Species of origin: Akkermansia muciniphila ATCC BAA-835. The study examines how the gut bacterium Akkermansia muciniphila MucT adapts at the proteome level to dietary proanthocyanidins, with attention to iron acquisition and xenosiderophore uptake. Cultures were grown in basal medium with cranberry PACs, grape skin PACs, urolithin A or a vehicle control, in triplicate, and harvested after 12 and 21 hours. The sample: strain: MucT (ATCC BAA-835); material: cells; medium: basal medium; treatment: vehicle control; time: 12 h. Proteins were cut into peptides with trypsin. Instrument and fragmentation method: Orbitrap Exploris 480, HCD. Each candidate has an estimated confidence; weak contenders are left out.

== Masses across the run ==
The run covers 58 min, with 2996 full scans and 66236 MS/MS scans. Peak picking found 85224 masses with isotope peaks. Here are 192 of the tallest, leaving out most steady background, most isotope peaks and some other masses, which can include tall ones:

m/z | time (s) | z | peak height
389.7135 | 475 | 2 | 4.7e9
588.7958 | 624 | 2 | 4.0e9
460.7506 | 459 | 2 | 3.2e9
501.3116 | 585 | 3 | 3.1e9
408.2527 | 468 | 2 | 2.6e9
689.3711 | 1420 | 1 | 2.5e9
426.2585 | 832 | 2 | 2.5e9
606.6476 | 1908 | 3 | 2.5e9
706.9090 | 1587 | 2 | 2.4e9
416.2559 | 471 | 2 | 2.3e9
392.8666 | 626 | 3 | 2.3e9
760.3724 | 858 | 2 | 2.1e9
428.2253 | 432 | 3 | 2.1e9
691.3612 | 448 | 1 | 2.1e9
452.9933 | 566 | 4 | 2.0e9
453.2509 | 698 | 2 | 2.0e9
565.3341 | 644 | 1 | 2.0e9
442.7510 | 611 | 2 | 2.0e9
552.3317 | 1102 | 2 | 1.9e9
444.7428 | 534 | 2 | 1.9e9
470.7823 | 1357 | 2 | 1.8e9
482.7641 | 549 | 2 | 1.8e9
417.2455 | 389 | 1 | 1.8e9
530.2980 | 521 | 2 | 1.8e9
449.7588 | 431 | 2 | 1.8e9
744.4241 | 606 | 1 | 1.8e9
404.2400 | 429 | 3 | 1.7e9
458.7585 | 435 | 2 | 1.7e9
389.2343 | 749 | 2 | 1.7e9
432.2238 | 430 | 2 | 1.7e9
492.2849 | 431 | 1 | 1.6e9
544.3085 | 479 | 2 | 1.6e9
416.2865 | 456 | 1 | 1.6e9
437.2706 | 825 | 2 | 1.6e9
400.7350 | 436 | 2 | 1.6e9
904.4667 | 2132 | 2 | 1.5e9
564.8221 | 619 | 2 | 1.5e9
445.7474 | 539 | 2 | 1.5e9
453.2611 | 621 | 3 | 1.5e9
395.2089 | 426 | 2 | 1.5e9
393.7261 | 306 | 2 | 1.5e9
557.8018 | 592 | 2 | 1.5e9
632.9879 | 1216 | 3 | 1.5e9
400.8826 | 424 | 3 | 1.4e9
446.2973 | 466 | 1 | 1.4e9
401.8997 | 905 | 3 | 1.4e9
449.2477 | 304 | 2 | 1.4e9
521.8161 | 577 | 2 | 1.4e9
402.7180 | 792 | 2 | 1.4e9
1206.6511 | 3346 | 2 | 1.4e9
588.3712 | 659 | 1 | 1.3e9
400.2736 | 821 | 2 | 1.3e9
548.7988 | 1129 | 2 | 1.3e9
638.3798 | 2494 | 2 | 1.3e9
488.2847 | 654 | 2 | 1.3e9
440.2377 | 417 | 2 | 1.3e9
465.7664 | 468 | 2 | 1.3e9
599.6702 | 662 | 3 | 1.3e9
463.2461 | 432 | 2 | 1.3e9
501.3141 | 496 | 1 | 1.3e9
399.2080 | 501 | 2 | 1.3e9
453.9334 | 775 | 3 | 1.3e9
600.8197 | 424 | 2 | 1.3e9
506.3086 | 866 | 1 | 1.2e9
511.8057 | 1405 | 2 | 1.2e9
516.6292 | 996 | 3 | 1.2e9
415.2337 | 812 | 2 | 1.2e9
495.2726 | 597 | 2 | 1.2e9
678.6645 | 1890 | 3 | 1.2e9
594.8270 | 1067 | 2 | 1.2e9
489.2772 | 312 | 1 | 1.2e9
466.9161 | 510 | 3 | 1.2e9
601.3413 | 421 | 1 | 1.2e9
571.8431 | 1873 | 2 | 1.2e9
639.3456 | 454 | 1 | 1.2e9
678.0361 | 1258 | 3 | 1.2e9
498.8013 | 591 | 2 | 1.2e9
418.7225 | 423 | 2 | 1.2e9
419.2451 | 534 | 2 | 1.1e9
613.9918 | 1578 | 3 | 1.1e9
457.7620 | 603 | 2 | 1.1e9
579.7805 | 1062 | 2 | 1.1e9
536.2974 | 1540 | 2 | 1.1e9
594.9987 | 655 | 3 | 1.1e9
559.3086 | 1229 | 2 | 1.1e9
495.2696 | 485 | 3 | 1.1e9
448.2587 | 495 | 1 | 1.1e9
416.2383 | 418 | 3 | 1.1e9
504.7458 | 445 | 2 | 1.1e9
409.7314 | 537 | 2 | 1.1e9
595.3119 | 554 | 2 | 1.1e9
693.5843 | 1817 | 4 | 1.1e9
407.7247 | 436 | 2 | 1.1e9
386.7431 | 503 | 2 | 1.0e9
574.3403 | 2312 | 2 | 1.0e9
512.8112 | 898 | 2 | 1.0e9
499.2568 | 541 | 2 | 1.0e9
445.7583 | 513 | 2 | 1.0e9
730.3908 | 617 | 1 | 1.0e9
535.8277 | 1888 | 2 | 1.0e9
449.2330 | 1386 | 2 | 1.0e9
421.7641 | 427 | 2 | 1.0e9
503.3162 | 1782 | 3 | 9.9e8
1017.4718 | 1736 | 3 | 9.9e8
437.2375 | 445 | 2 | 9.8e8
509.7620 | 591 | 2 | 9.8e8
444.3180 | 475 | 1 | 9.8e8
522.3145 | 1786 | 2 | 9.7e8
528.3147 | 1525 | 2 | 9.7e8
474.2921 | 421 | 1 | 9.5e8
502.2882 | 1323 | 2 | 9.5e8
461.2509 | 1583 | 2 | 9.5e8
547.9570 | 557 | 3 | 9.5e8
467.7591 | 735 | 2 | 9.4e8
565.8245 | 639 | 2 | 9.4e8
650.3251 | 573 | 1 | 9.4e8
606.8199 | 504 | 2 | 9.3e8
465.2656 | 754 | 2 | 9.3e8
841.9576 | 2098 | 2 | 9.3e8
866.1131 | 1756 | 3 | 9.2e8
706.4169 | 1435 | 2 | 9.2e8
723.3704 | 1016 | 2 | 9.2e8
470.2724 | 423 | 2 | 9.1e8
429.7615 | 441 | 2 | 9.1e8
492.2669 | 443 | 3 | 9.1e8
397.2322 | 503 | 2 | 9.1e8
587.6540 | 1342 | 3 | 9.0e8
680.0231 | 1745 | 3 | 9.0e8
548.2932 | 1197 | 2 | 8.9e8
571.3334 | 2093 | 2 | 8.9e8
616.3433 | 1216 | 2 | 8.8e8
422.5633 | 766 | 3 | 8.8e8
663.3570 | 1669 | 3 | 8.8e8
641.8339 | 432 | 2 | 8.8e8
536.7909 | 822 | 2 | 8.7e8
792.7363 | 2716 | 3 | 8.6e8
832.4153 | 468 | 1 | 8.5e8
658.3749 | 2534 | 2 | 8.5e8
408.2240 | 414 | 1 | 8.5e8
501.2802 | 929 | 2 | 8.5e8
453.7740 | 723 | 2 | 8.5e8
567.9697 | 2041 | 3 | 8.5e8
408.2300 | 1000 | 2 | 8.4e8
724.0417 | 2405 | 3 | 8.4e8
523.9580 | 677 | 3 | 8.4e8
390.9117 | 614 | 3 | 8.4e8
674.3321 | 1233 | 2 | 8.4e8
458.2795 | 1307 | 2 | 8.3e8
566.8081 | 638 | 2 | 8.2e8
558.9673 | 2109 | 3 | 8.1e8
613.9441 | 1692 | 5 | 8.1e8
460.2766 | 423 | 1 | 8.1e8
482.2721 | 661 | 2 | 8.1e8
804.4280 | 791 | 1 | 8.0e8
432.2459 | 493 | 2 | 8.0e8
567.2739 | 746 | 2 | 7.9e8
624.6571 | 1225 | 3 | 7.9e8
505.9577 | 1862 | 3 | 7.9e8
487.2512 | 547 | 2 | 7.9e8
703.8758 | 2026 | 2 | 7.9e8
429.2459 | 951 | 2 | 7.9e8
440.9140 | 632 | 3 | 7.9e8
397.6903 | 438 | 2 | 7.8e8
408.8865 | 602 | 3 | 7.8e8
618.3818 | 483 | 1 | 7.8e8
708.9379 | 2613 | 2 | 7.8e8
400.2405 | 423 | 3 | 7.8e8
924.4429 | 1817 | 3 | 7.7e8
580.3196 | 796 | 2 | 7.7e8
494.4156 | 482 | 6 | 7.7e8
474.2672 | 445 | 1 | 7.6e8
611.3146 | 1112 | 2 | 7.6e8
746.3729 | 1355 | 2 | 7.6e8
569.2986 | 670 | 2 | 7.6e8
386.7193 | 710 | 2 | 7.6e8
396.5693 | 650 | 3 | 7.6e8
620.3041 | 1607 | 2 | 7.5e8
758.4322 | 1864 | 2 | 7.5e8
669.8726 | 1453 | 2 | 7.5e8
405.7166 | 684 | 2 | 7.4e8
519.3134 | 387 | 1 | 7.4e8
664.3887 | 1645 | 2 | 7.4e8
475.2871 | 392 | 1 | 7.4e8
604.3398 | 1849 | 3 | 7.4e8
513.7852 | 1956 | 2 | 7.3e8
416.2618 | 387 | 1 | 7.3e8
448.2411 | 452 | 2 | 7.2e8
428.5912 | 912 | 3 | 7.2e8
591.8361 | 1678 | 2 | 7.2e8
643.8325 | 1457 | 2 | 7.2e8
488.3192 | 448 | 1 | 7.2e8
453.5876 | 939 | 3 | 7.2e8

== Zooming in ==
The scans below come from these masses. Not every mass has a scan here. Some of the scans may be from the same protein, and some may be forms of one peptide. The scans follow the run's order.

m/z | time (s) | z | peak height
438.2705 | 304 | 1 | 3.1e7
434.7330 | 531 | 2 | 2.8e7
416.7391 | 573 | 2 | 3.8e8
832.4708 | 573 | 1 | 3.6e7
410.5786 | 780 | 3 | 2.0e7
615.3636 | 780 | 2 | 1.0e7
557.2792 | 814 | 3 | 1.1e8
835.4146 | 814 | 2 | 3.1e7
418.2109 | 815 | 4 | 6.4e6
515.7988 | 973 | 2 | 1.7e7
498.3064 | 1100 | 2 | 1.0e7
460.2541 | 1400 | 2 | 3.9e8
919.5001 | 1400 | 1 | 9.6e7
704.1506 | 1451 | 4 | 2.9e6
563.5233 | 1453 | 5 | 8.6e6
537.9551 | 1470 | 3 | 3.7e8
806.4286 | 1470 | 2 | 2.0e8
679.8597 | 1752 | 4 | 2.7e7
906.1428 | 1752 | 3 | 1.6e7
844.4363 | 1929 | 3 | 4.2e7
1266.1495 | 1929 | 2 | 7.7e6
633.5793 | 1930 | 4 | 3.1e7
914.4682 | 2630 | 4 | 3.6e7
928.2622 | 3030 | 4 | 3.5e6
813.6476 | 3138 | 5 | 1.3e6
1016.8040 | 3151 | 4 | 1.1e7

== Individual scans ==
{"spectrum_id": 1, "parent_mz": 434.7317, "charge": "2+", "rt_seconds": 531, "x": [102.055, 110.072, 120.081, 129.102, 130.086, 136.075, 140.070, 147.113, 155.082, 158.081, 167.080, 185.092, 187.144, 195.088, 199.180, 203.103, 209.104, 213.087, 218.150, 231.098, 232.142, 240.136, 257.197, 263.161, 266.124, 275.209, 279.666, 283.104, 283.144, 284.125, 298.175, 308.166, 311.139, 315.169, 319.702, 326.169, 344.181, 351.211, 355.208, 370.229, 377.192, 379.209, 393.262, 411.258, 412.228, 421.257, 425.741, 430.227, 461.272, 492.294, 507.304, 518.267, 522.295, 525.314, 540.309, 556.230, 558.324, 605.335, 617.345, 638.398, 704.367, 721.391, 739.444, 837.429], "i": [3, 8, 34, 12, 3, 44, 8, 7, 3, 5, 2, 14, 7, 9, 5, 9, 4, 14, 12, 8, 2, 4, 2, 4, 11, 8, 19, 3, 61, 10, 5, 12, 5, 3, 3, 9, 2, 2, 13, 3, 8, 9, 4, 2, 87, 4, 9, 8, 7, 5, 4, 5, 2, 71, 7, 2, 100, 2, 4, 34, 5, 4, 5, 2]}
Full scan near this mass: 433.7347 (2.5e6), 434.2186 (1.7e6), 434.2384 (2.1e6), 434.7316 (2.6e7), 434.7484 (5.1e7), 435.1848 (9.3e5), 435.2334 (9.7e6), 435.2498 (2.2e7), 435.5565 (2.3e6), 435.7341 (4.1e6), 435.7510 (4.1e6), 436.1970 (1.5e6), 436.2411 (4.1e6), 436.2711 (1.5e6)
Best match: FYPGEKK
Match confidence: 0.99
Next best: -
Fragment annotation: [(102.055, "immonium E"), (120.081, "immonium F"), (129.102, "y1-H2O"), (130.086, "y1-NH3"), (136.075, "immonium Y"), (147.113, "y1"), (257.197, "y2-H2O"), (275.209, "y2"), (279.666, "y5++"), (283.144, "a2"), (284.125, "int PGE"), (311.139, "b2"), (315.169, "int GEK"), (461.272, "y4"), (540.309, "y5-H2O"), (558.324, "y5"), (704.367, "y6-NH3"), (721.391, "y6")]
Further peaks fit a co-eluting peptide: ETIIGHAK (2+, m/z 434.75): y2 218.150, b2 231.098, b3 344.181, y3 355.208, y4 412.228, y5 525.314, y6 638.398, y7 739.444

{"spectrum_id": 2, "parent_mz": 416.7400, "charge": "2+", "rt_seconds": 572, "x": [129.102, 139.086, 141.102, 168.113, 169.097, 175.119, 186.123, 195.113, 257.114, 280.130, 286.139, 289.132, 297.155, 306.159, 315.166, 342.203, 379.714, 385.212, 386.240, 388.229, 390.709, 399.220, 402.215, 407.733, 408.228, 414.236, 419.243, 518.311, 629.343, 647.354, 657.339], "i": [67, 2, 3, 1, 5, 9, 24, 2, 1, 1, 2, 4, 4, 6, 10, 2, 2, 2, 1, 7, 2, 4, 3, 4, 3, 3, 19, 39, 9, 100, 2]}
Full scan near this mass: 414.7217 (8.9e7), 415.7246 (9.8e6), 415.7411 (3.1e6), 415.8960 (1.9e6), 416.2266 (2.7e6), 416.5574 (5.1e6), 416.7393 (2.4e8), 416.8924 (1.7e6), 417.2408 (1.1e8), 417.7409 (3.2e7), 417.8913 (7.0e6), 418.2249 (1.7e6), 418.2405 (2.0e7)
Best match: GKEVLMR
Match confidence: 0.99
Next best: -
Fragment annotation: [(168.113, "b2-H2O"), (169.097, "b2-NH3"), (175.119, "y1"), (186.123, "b2"), (289.132, "y2-NH3"), (297.155, "b3-H2O"), (306.159, "y2"), (315.166, "b3"), (342.203, "int EVL"), (379.714, "y6-NH3++"), (386.240, "a4"), (388.229, "y6++"), (402.215, "y3-NH3"), (407.733, "prec-H2O++"), (408.228, "prec-NH3++"), (414.236, "b4"), (419.243, "y3"), (518.311, "y4"), (629.343, "y5-H2O"), (647.354, "y5")]

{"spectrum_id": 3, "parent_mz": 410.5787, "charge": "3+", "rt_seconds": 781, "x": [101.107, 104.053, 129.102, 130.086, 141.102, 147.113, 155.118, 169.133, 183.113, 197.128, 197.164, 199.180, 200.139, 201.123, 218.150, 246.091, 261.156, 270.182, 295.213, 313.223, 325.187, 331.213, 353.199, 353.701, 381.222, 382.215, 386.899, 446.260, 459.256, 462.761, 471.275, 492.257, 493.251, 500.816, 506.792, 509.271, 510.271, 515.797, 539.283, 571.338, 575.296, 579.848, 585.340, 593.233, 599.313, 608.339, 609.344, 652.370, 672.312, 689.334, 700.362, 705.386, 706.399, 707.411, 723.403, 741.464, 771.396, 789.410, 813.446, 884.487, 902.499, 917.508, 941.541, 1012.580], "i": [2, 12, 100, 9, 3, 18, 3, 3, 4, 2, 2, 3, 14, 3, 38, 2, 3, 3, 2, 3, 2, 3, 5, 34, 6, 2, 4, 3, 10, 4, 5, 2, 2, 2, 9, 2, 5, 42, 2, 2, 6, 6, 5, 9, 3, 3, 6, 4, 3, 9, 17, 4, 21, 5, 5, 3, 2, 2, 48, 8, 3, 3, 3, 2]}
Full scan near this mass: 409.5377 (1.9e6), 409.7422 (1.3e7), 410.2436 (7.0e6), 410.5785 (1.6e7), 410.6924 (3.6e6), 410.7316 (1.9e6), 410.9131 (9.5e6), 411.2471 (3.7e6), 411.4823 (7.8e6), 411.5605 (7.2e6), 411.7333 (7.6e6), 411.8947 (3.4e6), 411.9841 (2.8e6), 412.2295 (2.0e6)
Best match: AKLTVRDLDAK
Match confidence: 0.99
Next best: -
Fragment annotation: [(101.107, "immonium K"), (129.102, "y1-H2O"), (130.086, "y1-NH3"), (147.113, "y1"), (183.113, "b2-NH3"), (200.139, "b2"), (201.123, "y2-NH3"), (218.150, "y2"), (295.213, "b3-H2O"), (313.223, "b3"), (386.899, "y10+++"), (446.260, "y4"), (459.256, "y8++"), (506.792, "b9++"), (515.797, "y9++"), (571.338, "y10-NH3++"), (579.848, "y10++"), (700.362, "y6-NH3"), (917.508, "y8"), (1012.580, "b9")]

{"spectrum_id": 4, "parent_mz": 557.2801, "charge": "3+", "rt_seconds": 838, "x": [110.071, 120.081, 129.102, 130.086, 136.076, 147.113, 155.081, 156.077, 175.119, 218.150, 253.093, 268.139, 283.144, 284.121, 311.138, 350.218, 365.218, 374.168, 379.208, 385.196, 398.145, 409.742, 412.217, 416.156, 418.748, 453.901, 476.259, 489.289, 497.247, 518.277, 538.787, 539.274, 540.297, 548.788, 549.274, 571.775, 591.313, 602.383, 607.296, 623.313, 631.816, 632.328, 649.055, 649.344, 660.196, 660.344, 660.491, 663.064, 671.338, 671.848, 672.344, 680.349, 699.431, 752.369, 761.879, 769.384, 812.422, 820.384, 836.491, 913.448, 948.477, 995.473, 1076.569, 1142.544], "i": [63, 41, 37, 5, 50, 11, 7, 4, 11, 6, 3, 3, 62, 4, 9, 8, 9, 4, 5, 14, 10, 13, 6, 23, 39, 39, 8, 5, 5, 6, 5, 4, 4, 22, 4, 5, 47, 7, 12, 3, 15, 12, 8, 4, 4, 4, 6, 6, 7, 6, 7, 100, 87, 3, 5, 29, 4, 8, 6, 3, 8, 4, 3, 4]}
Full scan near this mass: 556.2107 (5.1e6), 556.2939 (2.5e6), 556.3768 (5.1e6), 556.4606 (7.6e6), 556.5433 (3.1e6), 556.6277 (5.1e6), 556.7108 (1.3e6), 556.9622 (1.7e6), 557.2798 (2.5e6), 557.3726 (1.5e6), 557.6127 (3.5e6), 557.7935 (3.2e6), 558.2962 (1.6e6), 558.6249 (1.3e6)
Compared with scan 1, the neutral mass is about 801.37 Da heavier. The peaks in common include that scan's b2 and y1. Shifted by that mass, divided by the ion's charge: that scan's y2 to 1076.569 (y9 here), y5++ to 680.349 (y12++ here).
Best match: FYPGEKKNDPEFAK
Match confidence: 0.99
Next best: -
Fragment annotation: [(120.081, "immonium F"), (129.102, "y1-H2O"), (130.086, "y1-NH3"), (136.076, "immonium Y"), (147.113, "y1"), (155.081, "int PG"), (218.150, "y2"), (283.144, "a2"), (284.121, "int PGE"), (311.138, "b2"), (365.218, "y3"), (374.168, "int PEF"), (412.217, "int PGEK"), (453.901, "y12+++"), (538.787, "y9++"), (591.313, "y5"), (623.313, "y11-NH3++"), (631.816, "y11++"), (671.338, "y12-H2O++"), (680.349, "y12++"), (761.879, "y13++"), (820.384, "y7"), (948.477, "y8"), (1076.569, "y9")]

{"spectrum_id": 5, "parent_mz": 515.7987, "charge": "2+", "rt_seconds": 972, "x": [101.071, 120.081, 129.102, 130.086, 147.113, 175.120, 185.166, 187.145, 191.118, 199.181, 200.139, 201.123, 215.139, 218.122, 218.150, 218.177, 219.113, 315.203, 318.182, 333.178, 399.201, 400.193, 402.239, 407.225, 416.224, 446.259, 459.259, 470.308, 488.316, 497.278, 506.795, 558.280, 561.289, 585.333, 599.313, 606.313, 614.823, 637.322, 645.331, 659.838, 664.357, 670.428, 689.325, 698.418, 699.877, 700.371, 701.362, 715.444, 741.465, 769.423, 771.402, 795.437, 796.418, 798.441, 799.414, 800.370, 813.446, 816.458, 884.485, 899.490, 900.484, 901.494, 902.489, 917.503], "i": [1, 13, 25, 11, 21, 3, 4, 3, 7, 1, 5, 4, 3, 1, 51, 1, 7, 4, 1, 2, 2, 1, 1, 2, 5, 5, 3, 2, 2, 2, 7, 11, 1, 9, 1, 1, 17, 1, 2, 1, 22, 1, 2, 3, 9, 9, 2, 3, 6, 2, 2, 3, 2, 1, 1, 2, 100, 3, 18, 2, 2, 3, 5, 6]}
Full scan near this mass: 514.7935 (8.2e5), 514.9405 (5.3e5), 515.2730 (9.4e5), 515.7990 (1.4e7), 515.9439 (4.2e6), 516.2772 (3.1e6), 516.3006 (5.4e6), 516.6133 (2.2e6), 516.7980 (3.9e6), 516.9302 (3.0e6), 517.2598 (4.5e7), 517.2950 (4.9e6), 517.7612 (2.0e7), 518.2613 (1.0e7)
Against scan 3, this peptide measures about 199.13 Da lighter. Shared peaks include scan 3's y1, y2, y4, y8 and y8++. Moved by the same mass, divided by the ion's charge: that scan's b9 to 813.446 (b7 here), b9++ to 407.225 (b7++ here).
Best match: LTVRDLDAK
Match confidence: 0.99
Next best: -
Fragment annotation: [(129.102, "y1-H2O"), (130.086, "y1-NH3"), (147.113, "y1"), (187.145, "a2"), (200.139, "y2-H2O"), (201.123, "y2-NH3"), (215.139, "b2"), (218.150, "y2"), (333.178, "y3"), (407.225, "b7++"), (446.259, "y4"), (459.259, "y8++"), (470.308, "b4"), (506.795, "prec-H2O++"), (561.289, "y5"), (585.333, "b5"), (670.428, "a6"), (698.418, "b6"), (700.371, "y6-NH3"), (795.437, "b7-H2O"), (796.418, "b7-NH3"), (798.441, "y7-H2O"), (813.446, "b7"), (816.458, "y7"), (884.485, "b8"), (899.490, "y8-H2O"), (900.484, "y8-NH3"), (917.503, "y8")]
Further peaks fit a co-eluting peptide: FAVIGRQETQPSGR (3+, m/z 515.94): y1 175.120, b2 219.113, b3 318.182, y4 416.224, y6 645.331, b8 901.494

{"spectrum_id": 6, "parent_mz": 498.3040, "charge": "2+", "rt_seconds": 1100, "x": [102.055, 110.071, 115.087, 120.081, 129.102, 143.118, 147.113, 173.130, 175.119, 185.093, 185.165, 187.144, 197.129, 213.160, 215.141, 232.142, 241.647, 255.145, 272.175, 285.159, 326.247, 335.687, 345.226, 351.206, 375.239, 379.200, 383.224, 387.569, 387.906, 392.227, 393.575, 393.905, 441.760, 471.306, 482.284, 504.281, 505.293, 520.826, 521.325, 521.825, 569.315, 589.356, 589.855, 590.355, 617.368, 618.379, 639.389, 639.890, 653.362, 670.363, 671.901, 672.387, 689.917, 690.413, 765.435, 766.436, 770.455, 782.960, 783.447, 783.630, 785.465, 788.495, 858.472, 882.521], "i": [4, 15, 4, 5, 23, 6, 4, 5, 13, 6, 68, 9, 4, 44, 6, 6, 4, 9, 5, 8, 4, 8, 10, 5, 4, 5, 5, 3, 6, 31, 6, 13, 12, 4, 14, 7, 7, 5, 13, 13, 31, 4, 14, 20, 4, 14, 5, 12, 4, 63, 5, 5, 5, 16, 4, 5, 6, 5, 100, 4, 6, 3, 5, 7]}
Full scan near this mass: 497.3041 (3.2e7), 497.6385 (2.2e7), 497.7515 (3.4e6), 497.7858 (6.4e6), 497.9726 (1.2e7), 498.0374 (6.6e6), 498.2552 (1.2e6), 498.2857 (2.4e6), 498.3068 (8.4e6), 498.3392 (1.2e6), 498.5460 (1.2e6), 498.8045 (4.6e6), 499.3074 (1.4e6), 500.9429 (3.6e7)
Best match: LVLTSHLGR
Match confidence: 0.99
Next best: -
Fragment annotation: [(110.071, "immonium H"), (175.119, "y1"), (185.165, "a2"), (187.144, "int LT-CO"), (197.129, "int LT-H2O"), (213.160, "b2"), (215.141, "int LT"), (232.142, "y2"), (241.647, "y4++"), (285.159, "y5++"), (326.247, "b3"), (335.687, "y6++"), (345.226, "y3"), (383.224, "y7-H2O++"), (392.227, "y7++"), (441.760, "y8++"), (482.284, "y4"), (569.315, "y5"), (670.363, "y6"), (765.435, "y7-H2O"), (783.447, "y7"), (882.521, "y8")]

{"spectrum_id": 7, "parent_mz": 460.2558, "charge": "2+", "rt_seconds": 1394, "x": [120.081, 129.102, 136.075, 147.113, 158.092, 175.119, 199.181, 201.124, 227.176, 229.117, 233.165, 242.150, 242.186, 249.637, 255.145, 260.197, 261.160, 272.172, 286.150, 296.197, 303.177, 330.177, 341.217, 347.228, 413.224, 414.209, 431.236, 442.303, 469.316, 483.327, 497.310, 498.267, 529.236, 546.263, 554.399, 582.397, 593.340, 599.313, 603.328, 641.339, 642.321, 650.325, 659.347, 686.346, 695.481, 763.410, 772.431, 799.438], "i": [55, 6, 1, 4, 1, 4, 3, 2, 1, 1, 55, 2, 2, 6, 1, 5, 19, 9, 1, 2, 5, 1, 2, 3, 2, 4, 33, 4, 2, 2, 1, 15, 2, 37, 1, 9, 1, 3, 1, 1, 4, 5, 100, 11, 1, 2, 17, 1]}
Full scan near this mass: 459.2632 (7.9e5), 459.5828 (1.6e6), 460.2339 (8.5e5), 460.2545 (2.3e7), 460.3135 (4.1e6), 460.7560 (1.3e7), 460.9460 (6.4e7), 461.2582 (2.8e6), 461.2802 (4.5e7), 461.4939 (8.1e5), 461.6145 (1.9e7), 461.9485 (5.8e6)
Best match: FLLDQGAR
Match confidence: 0.99
Next best: -
Fragment annotation: [(120.081, "immonium F"), (158.092, "y1-NH3"), (175.119, "y1"), (199.181, "int LL-CO"), (201.124, "int LD-CO"), (227.176, "int LL"), (229.117, "int LD"), (233.165, "a2"), (261.160, "b2"), (286.150, "y3-NH3"), (303.177, "y3"), (330.177, "y6++"), (413.224, "y4-H2O"), (414.209, "y4-NH3"), (431.236, "y4"), (529.236, "y5-NH3"), (546.263, "y5"), (599.313, "b5-H2O"), (641.339, "y6-H2O"), (642.321, "y6-NH3"), (659.347, "y6"), (772.431, "y7")]
Further peaks fit a co-eluting peptide: LKGLAVISTPEPR (3+, m/z 460.95): b2 242.186, y2 272.172, b5 483.327, y4 498.267, b6 582.397, y6 686.346, b7 695.481

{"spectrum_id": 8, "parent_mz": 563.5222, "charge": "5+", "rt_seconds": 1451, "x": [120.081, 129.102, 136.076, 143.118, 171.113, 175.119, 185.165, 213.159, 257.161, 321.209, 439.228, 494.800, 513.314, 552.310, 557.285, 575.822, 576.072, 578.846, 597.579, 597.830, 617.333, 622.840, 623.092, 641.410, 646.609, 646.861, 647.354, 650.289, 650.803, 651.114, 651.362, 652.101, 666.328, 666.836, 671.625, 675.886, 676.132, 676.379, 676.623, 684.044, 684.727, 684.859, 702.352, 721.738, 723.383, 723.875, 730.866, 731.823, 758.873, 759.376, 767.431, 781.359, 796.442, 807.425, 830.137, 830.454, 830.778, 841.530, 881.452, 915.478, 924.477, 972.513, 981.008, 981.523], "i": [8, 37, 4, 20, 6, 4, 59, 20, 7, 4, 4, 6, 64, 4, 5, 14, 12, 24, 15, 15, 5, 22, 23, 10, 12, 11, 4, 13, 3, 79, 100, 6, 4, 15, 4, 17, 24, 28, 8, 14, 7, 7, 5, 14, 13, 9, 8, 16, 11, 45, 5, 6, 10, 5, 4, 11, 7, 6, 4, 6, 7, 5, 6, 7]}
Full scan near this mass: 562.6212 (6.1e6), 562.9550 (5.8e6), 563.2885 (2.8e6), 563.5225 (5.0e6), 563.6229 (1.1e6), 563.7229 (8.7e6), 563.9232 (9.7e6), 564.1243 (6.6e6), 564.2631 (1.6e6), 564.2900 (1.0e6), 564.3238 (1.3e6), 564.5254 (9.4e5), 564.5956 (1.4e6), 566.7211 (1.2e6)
Best match: LVLTSHLGRPKNEPDPAFSLKPVAAR
Match confidence: 0.90
Next best: -
Fragment annotation: [(120.081, "immonium F"), (175.119, "y1"), (185.165, "a2"), (213.159, "b2"), (257.161, "y5++"), (321.209, "y6++"), (439.228, "int LTSH"), (494.800, "y9++"), (513.314, "y5"), (578.846, "y11++"), (641.410, "y6"), (675.886, "y13-H2O++"), (676.379, "y13-NH3++"), (684.044, "y19+++"), (721.738, "y20+++"), (767.431, "y21+++"), (796.442, "y22+++"), (841.530, "y8")]

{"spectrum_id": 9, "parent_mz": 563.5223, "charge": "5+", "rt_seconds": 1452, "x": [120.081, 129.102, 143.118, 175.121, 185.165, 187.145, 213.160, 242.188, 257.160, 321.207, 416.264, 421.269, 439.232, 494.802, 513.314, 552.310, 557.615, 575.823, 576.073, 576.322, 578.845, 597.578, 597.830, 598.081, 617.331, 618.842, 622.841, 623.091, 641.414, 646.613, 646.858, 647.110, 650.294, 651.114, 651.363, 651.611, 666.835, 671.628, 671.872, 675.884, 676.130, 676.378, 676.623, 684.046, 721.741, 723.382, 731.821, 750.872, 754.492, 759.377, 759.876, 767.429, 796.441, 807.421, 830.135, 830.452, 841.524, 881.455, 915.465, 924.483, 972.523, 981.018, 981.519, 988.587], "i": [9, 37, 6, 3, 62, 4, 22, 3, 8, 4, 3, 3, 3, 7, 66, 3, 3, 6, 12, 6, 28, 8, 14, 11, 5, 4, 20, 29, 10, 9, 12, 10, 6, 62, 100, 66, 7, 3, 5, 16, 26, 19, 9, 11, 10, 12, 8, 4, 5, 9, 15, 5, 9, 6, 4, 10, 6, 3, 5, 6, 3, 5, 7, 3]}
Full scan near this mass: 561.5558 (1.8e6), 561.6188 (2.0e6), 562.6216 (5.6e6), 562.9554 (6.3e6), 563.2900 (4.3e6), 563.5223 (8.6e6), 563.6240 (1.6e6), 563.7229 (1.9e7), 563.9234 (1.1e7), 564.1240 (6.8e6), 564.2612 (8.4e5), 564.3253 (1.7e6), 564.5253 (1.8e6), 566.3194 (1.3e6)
Same precursor as scan 8 and at about the same time. Recurring here: scan 8's y6++, y8, y9++, y11++, y19+++, y20+++, y21+++ and y22+++.
Best match: LVLTSHLGRPKNEPDPAFSLKPVAAR
Match confidence: 0.99
Next best: -
Fragment annotation: [(120.081, "immonium F"), (175.121, "y1"), (185.165, "a2"), (213.160, "b2"), (257.160, "y5++"), (321.207, "y6++"), (416.264, "y4"), (421.269, "y8++"), (439.232, "int LTSH"), (494.802, "y9++"), (513.314, "y5"), (578.845, "y11++"), (641.414, "y6"), (675.884, "y13-H2O++"), (676.378, "y13-NH3++"), (684.046, "y19+++"), (721.741, "y20+++"), (754.492, "y7"), (767.429, "y21+++"), (796.441, "y22+++"), (841.524, "y8"), (988.587, "y9")]

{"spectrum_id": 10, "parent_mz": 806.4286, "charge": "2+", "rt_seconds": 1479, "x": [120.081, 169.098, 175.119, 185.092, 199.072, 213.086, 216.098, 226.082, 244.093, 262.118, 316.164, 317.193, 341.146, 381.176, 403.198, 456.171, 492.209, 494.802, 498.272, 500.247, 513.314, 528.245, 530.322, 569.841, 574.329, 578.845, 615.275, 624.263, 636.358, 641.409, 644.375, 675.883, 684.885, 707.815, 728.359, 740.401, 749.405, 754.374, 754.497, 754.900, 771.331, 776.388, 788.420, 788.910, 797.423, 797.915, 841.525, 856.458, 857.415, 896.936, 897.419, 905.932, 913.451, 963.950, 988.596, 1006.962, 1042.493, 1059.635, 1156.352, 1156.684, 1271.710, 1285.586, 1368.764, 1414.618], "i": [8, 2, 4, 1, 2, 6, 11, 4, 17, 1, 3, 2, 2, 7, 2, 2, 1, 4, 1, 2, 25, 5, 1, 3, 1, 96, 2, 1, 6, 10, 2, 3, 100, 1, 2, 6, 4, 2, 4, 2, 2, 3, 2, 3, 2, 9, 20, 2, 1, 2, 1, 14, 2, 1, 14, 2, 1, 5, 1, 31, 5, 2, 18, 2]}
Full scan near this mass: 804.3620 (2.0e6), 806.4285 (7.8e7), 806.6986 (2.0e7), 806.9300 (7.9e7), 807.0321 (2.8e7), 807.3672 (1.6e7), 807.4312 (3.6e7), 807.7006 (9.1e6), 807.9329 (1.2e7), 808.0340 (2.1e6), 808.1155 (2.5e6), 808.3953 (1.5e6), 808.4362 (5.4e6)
Against scan 8, this peptide measures about 1201.73 Da lighter. Shared peaks include that scan's y1, y5, y6, y8, y9++ and y11++.
Best match: NEPDPAFSLKPVAAR
Match confidence: 0.99
Next best: -
Fragment annotation: [(120.081, "immonium F"), (169.098, "int PA"), (175.119, "y1"), (185.092, "int PD-CO"), (213.086, "int PD"), (216.098, "a2"), (226.082, "b2-H2O"), (244.093, "b2"), (316.164, "int PAF"), (317.193, "y3"), (341.146, "b3"), (381.176, "int PDPA"), (403.198, "int PAFS"), (456.171, "b4"), (494.802, "y9++"), (513.314, "y5"), (528.245, "int PDPAF"), (530.322, "y10++"), (569.841, "y11-H2O++"), (578.845, "y11++"), (615.275, "int PDPAFS"), (624.263, "b6"), (636.358, "y12++"), (641.409, "y6"), (644.375, "int PAFSLK"), (675.883, "y13-H2O++"), (684.885, "y13++"), (740.401, "y14-H2O++"), (749.405, "y14++"), (754.497, "y7"), (771.331, "b7"), (797.423, "prec-H2O++"), (797.915, "prec-NH3++"), (841.525, "y8"), (988.596, "y9"), (1059.635, "y10"), (1156.684, "y11"), (1271.710, "y12"), (1368.764, "y13")]
Further peaks fit a co-eluting peptide: SGFNSDPVSLEQDEHSDNVSVR (3+, m/z 806.70): y5 574.329, y7 776.388, y8 913.451, y9 1042.493, y12 1414.618

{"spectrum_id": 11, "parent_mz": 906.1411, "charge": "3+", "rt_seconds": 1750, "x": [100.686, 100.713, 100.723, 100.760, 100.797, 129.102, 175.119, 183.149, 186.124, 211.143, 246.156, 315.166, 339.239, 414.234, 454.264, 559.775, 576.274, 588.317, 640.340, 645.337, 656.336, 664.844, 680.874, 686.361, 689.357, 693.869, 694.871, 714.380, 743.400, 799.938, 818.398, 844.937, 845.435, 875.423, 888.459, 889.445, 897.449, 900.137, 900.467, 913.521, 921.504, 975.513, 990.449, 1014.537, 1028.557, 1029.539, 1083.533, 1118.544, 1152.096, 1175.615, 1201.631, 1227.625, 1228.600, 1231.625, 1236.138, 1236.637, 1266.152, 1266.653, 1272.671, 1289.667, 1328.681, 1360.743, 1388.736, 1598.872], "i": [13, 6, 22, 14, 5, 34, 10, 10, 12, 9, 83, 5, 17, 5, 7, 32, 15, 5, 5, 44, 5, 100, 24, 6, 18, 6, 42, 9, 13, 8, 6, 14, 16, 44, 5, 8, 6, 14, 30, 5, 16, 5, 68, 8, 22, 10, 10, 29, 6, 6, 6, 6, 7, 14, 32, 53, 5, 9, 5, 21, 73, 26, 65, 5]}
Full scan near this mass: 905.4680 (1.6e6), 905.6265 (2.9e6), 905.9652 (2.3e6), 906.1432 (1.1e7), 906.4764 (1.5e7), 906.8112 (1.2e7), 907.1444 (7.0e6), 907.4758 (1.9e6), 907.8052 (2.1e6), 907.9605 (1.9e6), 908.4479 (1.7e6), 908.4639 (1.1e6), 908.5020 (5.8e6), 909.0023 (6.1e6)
Against scan 2, the neutral mass is about 1883.94 Da heavier. Shared peaks include scan 2's b2, b3, b4 and y1.
Best match: GKEVLMRVDFNVPLKDGEITNDAR
Match confidence: 0.99
Next best: -
Fragment annotation: [(175.119, "y1"), (183.149, "int PL-CO"), (186.124, "b2"), (211.143, "int PL"), (246.156, "y2"), (315.166, "b3"), (339.239, "int PLK"), (414.234, "b4"), (454.264, "int PLKD"), (559.775, "y10++"), (576.274, "y5"), (588.317, "b10++"), (645.337, "b11++"), (656.336, "y12-NH3++"), (664.844, "y12++"), (686.361, "b12-NH3++"), (689.357, "y6"), (694.871, "b12++"), (714.380, "y13++"), (743.400, "b13++"), (799.938, "b14++"), (818.398, "y7"), (844.937, "y15++"), (845.435, "y15++ isotope"), (875.423, "y8"), (900.137, "prec-H2O+++"), (900.467, "prec-NH3+++"), (913.521, "b8"), (921.504, "b16++"), (990.449, "y9"), (1014.537, "b18++"), (1028.557, "b9"), (1118.544, "y10"), (1152.096, "y20++"), (1175.615, "b10"), (1201.631, "y21++"), (1227.625, "b22-NH3++"), (1231.625, "y11"), (1236.138, "b22++"), (1236.637, "b22++ isotope"), (1266.152, "y22++"), (1266.653, "y22++ isotope"), (1289.667, "b11"), (1328.681, "y12"), (1360.743, "a12"), (1388.736, "b12"), (1598.872, "b14")]

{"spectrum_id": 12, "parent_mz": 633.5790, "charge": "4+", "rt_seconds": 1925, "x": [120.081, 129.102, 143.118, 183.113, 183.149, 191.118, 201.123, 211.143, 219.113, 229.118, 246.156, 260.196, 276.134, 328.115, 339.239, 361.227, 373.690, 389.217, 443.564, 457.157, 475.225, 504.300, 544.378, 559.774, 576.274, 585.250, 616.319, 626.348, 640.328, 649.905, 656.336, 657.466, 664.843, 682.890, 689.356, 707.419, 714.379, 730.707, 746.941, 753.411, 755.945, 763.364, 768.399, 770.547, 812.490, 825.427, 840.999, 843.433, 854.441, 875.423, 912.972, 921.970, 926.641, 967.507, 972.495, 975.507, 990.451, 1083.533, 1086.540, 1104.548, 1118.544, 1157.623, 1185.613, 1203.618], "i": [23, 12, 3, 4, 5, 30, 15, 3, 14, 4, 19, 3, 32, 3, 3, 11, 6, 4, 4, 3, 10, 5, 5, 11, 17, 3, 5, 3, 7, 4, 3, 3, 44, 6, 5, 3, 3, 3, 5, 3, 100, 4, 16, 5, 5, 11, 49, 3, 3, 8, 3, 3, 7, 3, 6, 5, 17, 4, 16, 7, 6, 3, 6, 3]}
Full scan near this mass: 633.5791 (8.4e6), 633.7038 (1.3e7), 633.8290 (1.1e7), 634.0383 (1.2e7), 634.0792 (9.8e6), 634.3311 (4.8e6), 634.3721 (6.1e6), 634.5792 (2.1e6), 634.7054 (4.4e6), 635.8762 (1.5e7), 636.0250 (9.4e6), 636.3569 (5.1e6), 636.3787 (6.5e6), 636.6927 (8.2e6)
Relative to scan 11, the neutral mass is about 185.11 Da lighter. Shared peaks include that scan's y5, y6, y8, y9, y10, y10++, y12++ and y13++. Shifted by that mass, divided by the ion's charge: scan 11's b4 to 229.118 (b2 here), b9 to 843.433 (b7 here), b11 to 1104.548 (b9 here), b12 to 1203.618 (b10 here), b18++ to 921.970 (b16++ here).
Best match: EVLMRVDFNVPLKDGEITNDAR
Match confidence: 0.99
Next best: -
Fragment annotation: [(120.081, "immonium F"), (183.149, "int PL-CO"), (201.123, "a2"), (211.143, "int PL"), (229.118, "b2"), (246.156, "y2"), (339.239, "int PLK"), (443.564, "y12+++"), (475.225, "y4"), (559.774, "y10++"), (576.274, "y5"), (616.319, "y11++"), (640.328, "int PLKDGE"), (656.336, "y12-NH3++"), (664.843, "y12++"), (689.356, "y6"), (714.379, "y13++"), (730.707, "y19+++"), (768.399, "y20+++"), (825.427, "b7-H2O"), (843.433, "b7"), (875.423, "y8"), (912.972, "b16-H2O++"), (921.970, "b16++"), (972.495, "b8-H2O"), (990.451, "y9"), (1086.540, "b9-H2O"), (1104.548, "b9"), (1118.544, "y10"), (1185.613, "b10-H2O"), (1203.618, "b10")]

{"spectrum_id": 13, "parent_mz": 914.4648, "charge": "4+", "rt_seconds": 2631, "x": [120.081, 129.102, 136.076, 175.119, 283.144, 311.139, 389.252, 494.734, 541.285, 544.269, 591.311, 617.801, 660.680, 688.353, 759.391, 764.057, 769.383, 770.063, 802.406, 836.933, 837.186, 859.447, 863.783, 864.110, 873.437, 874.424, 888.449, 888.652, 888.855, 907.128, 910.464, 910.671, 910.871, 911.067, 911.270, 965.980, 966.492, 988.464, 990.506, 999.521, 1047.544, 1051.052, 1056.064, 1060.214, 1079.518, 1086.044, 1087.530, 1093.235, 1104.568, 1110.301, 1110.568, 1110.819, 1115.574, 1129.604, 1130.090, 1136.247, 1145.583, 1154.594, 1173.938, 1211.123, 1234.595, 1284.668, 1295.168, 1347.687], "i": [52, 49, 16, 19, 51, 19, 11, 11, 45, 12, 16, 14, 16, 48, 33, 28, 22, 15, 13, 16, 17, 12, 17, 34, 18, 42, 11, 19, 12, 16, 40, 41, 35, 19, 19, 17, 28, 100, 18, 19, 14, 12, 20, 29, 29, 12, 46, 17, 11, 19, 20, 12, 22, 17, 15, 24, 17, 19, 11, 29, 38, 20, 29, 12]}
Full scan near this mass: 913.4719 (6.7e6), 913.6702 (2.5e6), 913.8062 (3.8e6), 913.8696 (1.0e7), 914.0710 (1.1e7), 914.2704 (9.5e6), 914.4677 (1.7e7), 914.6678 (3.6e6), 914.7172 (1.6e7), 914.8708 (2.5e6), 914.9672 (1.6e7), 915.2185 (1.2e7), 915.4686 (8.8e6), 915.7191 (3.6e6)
Best match: FYPGEKKNDPEFAKSLLGNATLFVNDAFGTAHR
Match confidence: 0.90
Next best: -
Fragment annotation: [(120.081, "immonium F"), (136.076, "immonium Y"), (175.119, "y1"), (283.144, "a2"), (311.139, "b2"), (494.734, "y9++"), (541.285, "y5"), (544.269, "y10++"), (617.801, "y11++"), (688.353, "y6"), (759.391, "y7"), (770.063, "b21+++"), (836.933, "y31++++"), (837.186, "y31++++ isotope"), (859.447, "y24+++"), (874.424, "y8"), (988.464, "y9"), (1079.518, "b9"), (1087.530, "y10"), (1115.574, "y31+++"), (1145.583, "b21-H2O++"), (1154.594, "b21++"), (1211.123, "b22++"), (1234.595, "y11"), (1284.668, "b23++"), (1347.687, "y12")]

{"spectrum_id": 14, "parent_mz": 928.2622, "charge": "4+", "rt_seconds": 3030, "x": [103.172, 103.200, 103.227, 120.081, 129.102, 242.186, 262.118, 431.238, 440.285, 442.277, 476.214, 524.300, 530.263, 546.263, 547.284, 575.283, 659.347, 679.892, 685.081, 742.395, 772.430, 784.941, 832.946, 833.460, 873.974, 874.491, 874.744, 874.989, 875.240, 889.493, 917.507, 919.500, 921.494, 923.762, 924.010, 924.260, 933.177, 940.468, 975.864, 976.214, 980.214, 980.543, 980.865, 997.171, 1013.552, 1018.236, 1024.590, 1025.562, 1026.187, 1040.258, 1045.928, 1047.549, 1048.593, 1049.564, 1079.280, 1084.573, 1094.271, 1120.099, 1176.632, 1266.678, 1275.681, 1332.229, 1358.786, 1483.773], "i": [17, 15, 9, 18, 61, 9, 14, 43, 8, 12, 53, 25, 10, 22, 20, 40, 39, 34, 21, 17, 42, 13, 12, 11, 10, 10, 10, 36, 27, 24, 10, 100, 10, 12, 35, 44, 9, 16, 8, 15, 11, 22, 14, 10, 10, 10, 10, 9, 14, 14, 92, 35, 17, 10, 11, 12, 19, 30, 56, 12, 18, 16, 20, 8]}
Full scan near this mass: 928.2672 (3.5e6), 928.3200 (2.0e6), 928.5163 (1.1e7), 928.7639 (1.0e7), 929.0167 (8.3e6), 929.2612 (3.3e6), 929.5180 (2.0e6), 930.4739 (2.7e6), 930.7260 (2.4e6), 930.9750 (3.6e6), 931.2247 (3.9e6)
Against scan 7, the neutral mass is about 2790.52 Da heavier. The peaks in common include scan 7's y4, y5, y6 and y7.
Best match: VDFNVPLKDGEITNDARIVAALPTIKFLLDQGAR
Match confidence: 0.90
Next best: -
Fragment annotation: [(120.081, "immonium F"), (242.186, "int LK"), (262.118, "int FN"), (431.238, "y4"), (440.285, "int PTIK"), (476.214, "b4"), (524.300, "y9++"), (546.263, "y5"), (547.284, "a5"), (575.283, "b5"), (659.347, "y6"), (679.892, "y12++"), (685.081, "y19+++"), (772.430, "y7"), (874.744, "y32++++"), (874.989, "y32++++ isotope"), (875.240, "y32++++ 2nd isotope"), (919.500, "y8"), (923.762, "prec-H2O++++"), (924.010, "prec-NH3++++"), (924.260, "prec-NH3++++ isotope"), (933.177, "y26+++"), (980.214, "b27+++"), (980.543, "b27+++ isotope"), (1045.928, "y29+++"), (1084.573, "b20++"), (1120.099, "b21++"), (1176.632, "b22++"), (1266.678, "b24-H2O++"), (1275.681, "b24++"), (1332.229, "b25++"), (1358.786, "y12")]

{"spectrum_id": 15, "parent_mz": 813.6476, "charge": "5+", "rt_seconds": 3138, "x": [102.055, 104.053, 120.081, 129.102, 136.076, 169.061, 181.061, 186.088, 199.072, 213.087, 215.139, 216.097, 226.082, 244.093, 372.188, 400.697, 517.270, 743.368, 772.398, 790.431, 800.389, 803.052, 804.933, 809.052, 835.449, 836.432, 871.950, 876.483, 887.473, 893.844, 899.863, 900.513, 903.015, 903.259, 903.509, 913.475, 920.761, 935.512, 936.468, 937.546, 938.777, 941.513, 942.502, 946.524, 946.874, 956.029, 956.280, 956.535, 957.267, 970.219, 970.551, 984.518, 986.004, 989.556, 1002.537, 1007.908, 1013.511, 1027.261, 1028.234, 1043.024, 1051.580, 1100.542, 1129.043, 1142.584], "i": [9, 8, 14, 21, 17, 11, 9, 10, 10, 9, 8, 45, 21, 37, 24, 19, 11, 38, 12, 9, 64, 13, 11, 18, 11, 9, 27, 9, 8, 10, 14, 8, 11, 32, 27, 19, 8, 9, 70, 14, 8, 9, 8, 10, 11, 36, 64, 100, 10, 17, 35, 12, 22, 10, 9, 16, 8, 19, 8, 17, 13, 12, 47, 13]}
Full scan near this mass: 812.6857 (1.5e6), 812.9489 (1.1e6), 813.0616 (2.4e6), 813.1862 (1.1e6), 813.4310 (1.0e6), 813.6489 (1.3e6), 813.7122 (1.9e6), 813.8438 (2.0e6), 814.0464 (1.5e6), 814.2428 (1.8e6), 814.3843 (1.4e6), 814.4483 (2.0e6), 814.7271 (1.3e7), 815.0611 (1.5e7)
Best match: NEPDPAFSLKPVAARLSELLGKDVKFVSAAIGPEAEAAR
Match confidence: 0.60
Next best: something else (0.40)
Fragment annotation: [(102.055, "immonium E"), (120.081, "immonium F"), (216.097, "a2"), (226.082, "b2-H2O"), (244.093, "b2"), (372.188, "y7++"), (400.697, "y8++"), (517.270, "y5"), (743.368, "y7"), (800.389, "y8"), (876.483, "y25+++"), (913.475, "y9"), (984.518, "y10"), (1142.584, "y12")]

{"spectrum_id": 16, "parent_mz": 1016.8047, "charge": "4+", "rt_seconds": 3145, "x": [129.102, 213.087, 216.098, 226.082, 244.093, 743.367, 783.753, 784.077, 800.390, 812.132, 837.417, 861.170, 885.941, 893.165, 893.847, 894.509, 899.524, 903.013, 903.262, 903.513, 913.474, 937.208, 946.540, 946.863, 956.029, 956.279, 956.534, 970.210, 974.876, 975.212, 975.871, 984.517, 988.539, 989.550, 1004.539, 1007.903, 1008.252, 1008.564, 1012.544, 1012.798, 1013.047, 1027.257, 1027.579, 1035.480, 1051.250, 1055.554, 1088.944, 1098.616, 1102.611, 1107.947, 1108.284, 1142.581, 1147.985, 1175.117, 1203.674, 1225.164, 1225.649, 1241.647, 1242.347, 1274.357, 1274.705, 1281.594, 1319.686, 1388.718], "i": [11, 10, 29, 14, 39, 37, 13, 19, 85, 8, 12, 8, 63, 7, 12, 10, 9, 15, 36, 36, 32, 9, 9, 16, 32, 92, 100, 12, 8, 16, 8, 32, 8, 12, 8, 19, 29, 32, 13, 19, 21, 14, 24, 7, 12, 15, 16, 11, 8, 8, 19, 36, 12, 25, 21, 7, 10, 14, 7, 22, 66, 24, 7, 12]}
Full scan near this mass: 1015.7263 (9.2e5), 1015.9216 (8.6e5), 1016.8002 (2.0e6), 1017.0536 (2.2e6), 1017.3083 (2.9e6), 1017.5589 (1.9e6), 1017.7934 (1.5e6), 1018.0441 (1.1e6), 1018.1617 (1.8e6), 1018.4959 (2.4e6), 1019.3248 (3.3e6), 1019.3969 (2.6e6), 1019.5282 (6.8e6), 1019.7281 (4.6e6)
Best match: NEPDPAFSLKPVAARLSELLGKDVKFVSAAIGPEAEAAR
Match confidence: 0.90
Next best: -
Fragment annotation: [(216.098, "a2"), (226.082, "b2-H2O"), (244.093, "b2"), (743.367, "y7"), (800.390, "y8"), (913.474, "y9"), (956.029, "y37++++"), (956.279, "y37++++ isotope"), (956.534, "y37++++ 2nd isotope"), (974.876, "b27+++"), (975.212, "b27+++ isotope"), (984.517, "y10"), (1012.544, "prec-NH3++++"), (1012.798, "prec-NH3++++ isotope"), (1013.047, "prec-NH3++++ 2nd isotope"), (1027.579, "b29+++"), (1051.250, "b30+++"), (1055.554, "y11"), (1088.944, "b31+++"), (1098.616, "y32+++"), (1107.947, "b32+++"), (1108.284, "b32+++ isotope"), (1142.581, "y12"), (1203.674, "y35+++"), (1225.164, "b23++"), (1241.647, "y13"), (1274.357, "y37+++"), (1274.705, "b24++"), (1388.718, "y14")]

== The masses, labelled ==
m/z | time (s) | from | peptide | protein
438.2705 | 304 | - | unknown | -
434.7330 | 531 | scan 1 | FYPGEKK | pgk
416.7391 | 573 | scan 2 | GKEVLMR | pgk
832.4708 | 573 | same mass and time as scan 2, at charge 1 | GKEVLMR | pgk
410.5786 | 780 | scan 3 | AKLTVRDLDAK | pgk
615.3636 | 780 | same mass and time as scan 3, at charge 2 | AKLTVRDLDAK | pgk
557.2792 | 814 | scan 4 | FYPGEKKNDPEFAK | pgk
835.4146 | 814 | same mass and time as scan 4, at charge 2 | FYPGEKKNDPEFAK | pgk
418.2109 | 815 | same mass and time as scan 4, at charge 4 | FYPGEKKNDPEFAK | pgk
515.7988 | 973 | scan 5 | LTVRDLDAK | pgk
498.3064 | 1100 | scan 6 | LVLTSHLGR | pgk
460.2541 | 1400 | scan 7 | FLLDQGAR | pgk
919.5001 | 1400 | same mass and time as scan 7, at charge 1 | FLLDQGAR | pgk
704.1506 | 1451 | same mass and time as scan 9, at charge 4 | LVLTSHLGRPKNEPDPAFSLKPVAAR | pgk
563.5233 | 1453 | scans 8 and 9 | LVLTSHLGRPKNEPDPAFSLKPVAAR | pgk
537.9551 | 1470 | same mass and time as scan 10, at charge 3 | NEPDPAFSLKPVAAR | pgk
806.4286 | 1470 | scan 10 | NEPDPAFSLKPVAAR | pgk
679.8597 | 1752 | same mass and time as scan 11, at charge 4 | GKEVLMRVDFNVPLKDGEITNDAR | pgk
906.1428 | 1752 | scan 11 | GKEVLMRVDFNVPLKDGEITNDAR | pgk
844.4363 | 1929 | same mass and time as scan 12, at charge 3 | EVLMRVDFNVPLKDGEITNDAR | pgk
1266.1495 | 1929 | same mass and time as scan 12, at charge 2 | EVLMRVDFNVPLKDGEITNDAR | pgk
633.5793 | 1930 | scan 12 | EVLMRVDFNVPLKDGEITNDAR | pgk
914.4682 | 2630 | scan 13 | FYPGEKKNDPEFAKSLLGNATLFVNDAFGTAHR | pgk
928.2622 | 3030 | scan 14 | VDFNVPLKDGEITNDARIVAALPTIKFLLDQGAR | pgk
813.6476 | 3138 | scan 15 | NEPDPAFSLKPVAARLSELLGKDVKFVSAAIGPEAEAAR (uncertain) | pgk, if the peptide is right
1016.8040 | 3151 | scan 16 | NEPDPAFSLKPVAARLSELLGKDVKFVSAAIGPEAEAAR | pgk

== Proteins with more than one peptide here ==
- Scans 1, 2, 3, 4, 5, 6, 7, 8, 9, 10, 11, 12, 13, 14 and 16: 14 peptides of Phosphoglycerate kinase (pgk, B2UKW8). These scans cover residues 2-103 and 119-151 of its 403 residues. Scan 15 may belong here too.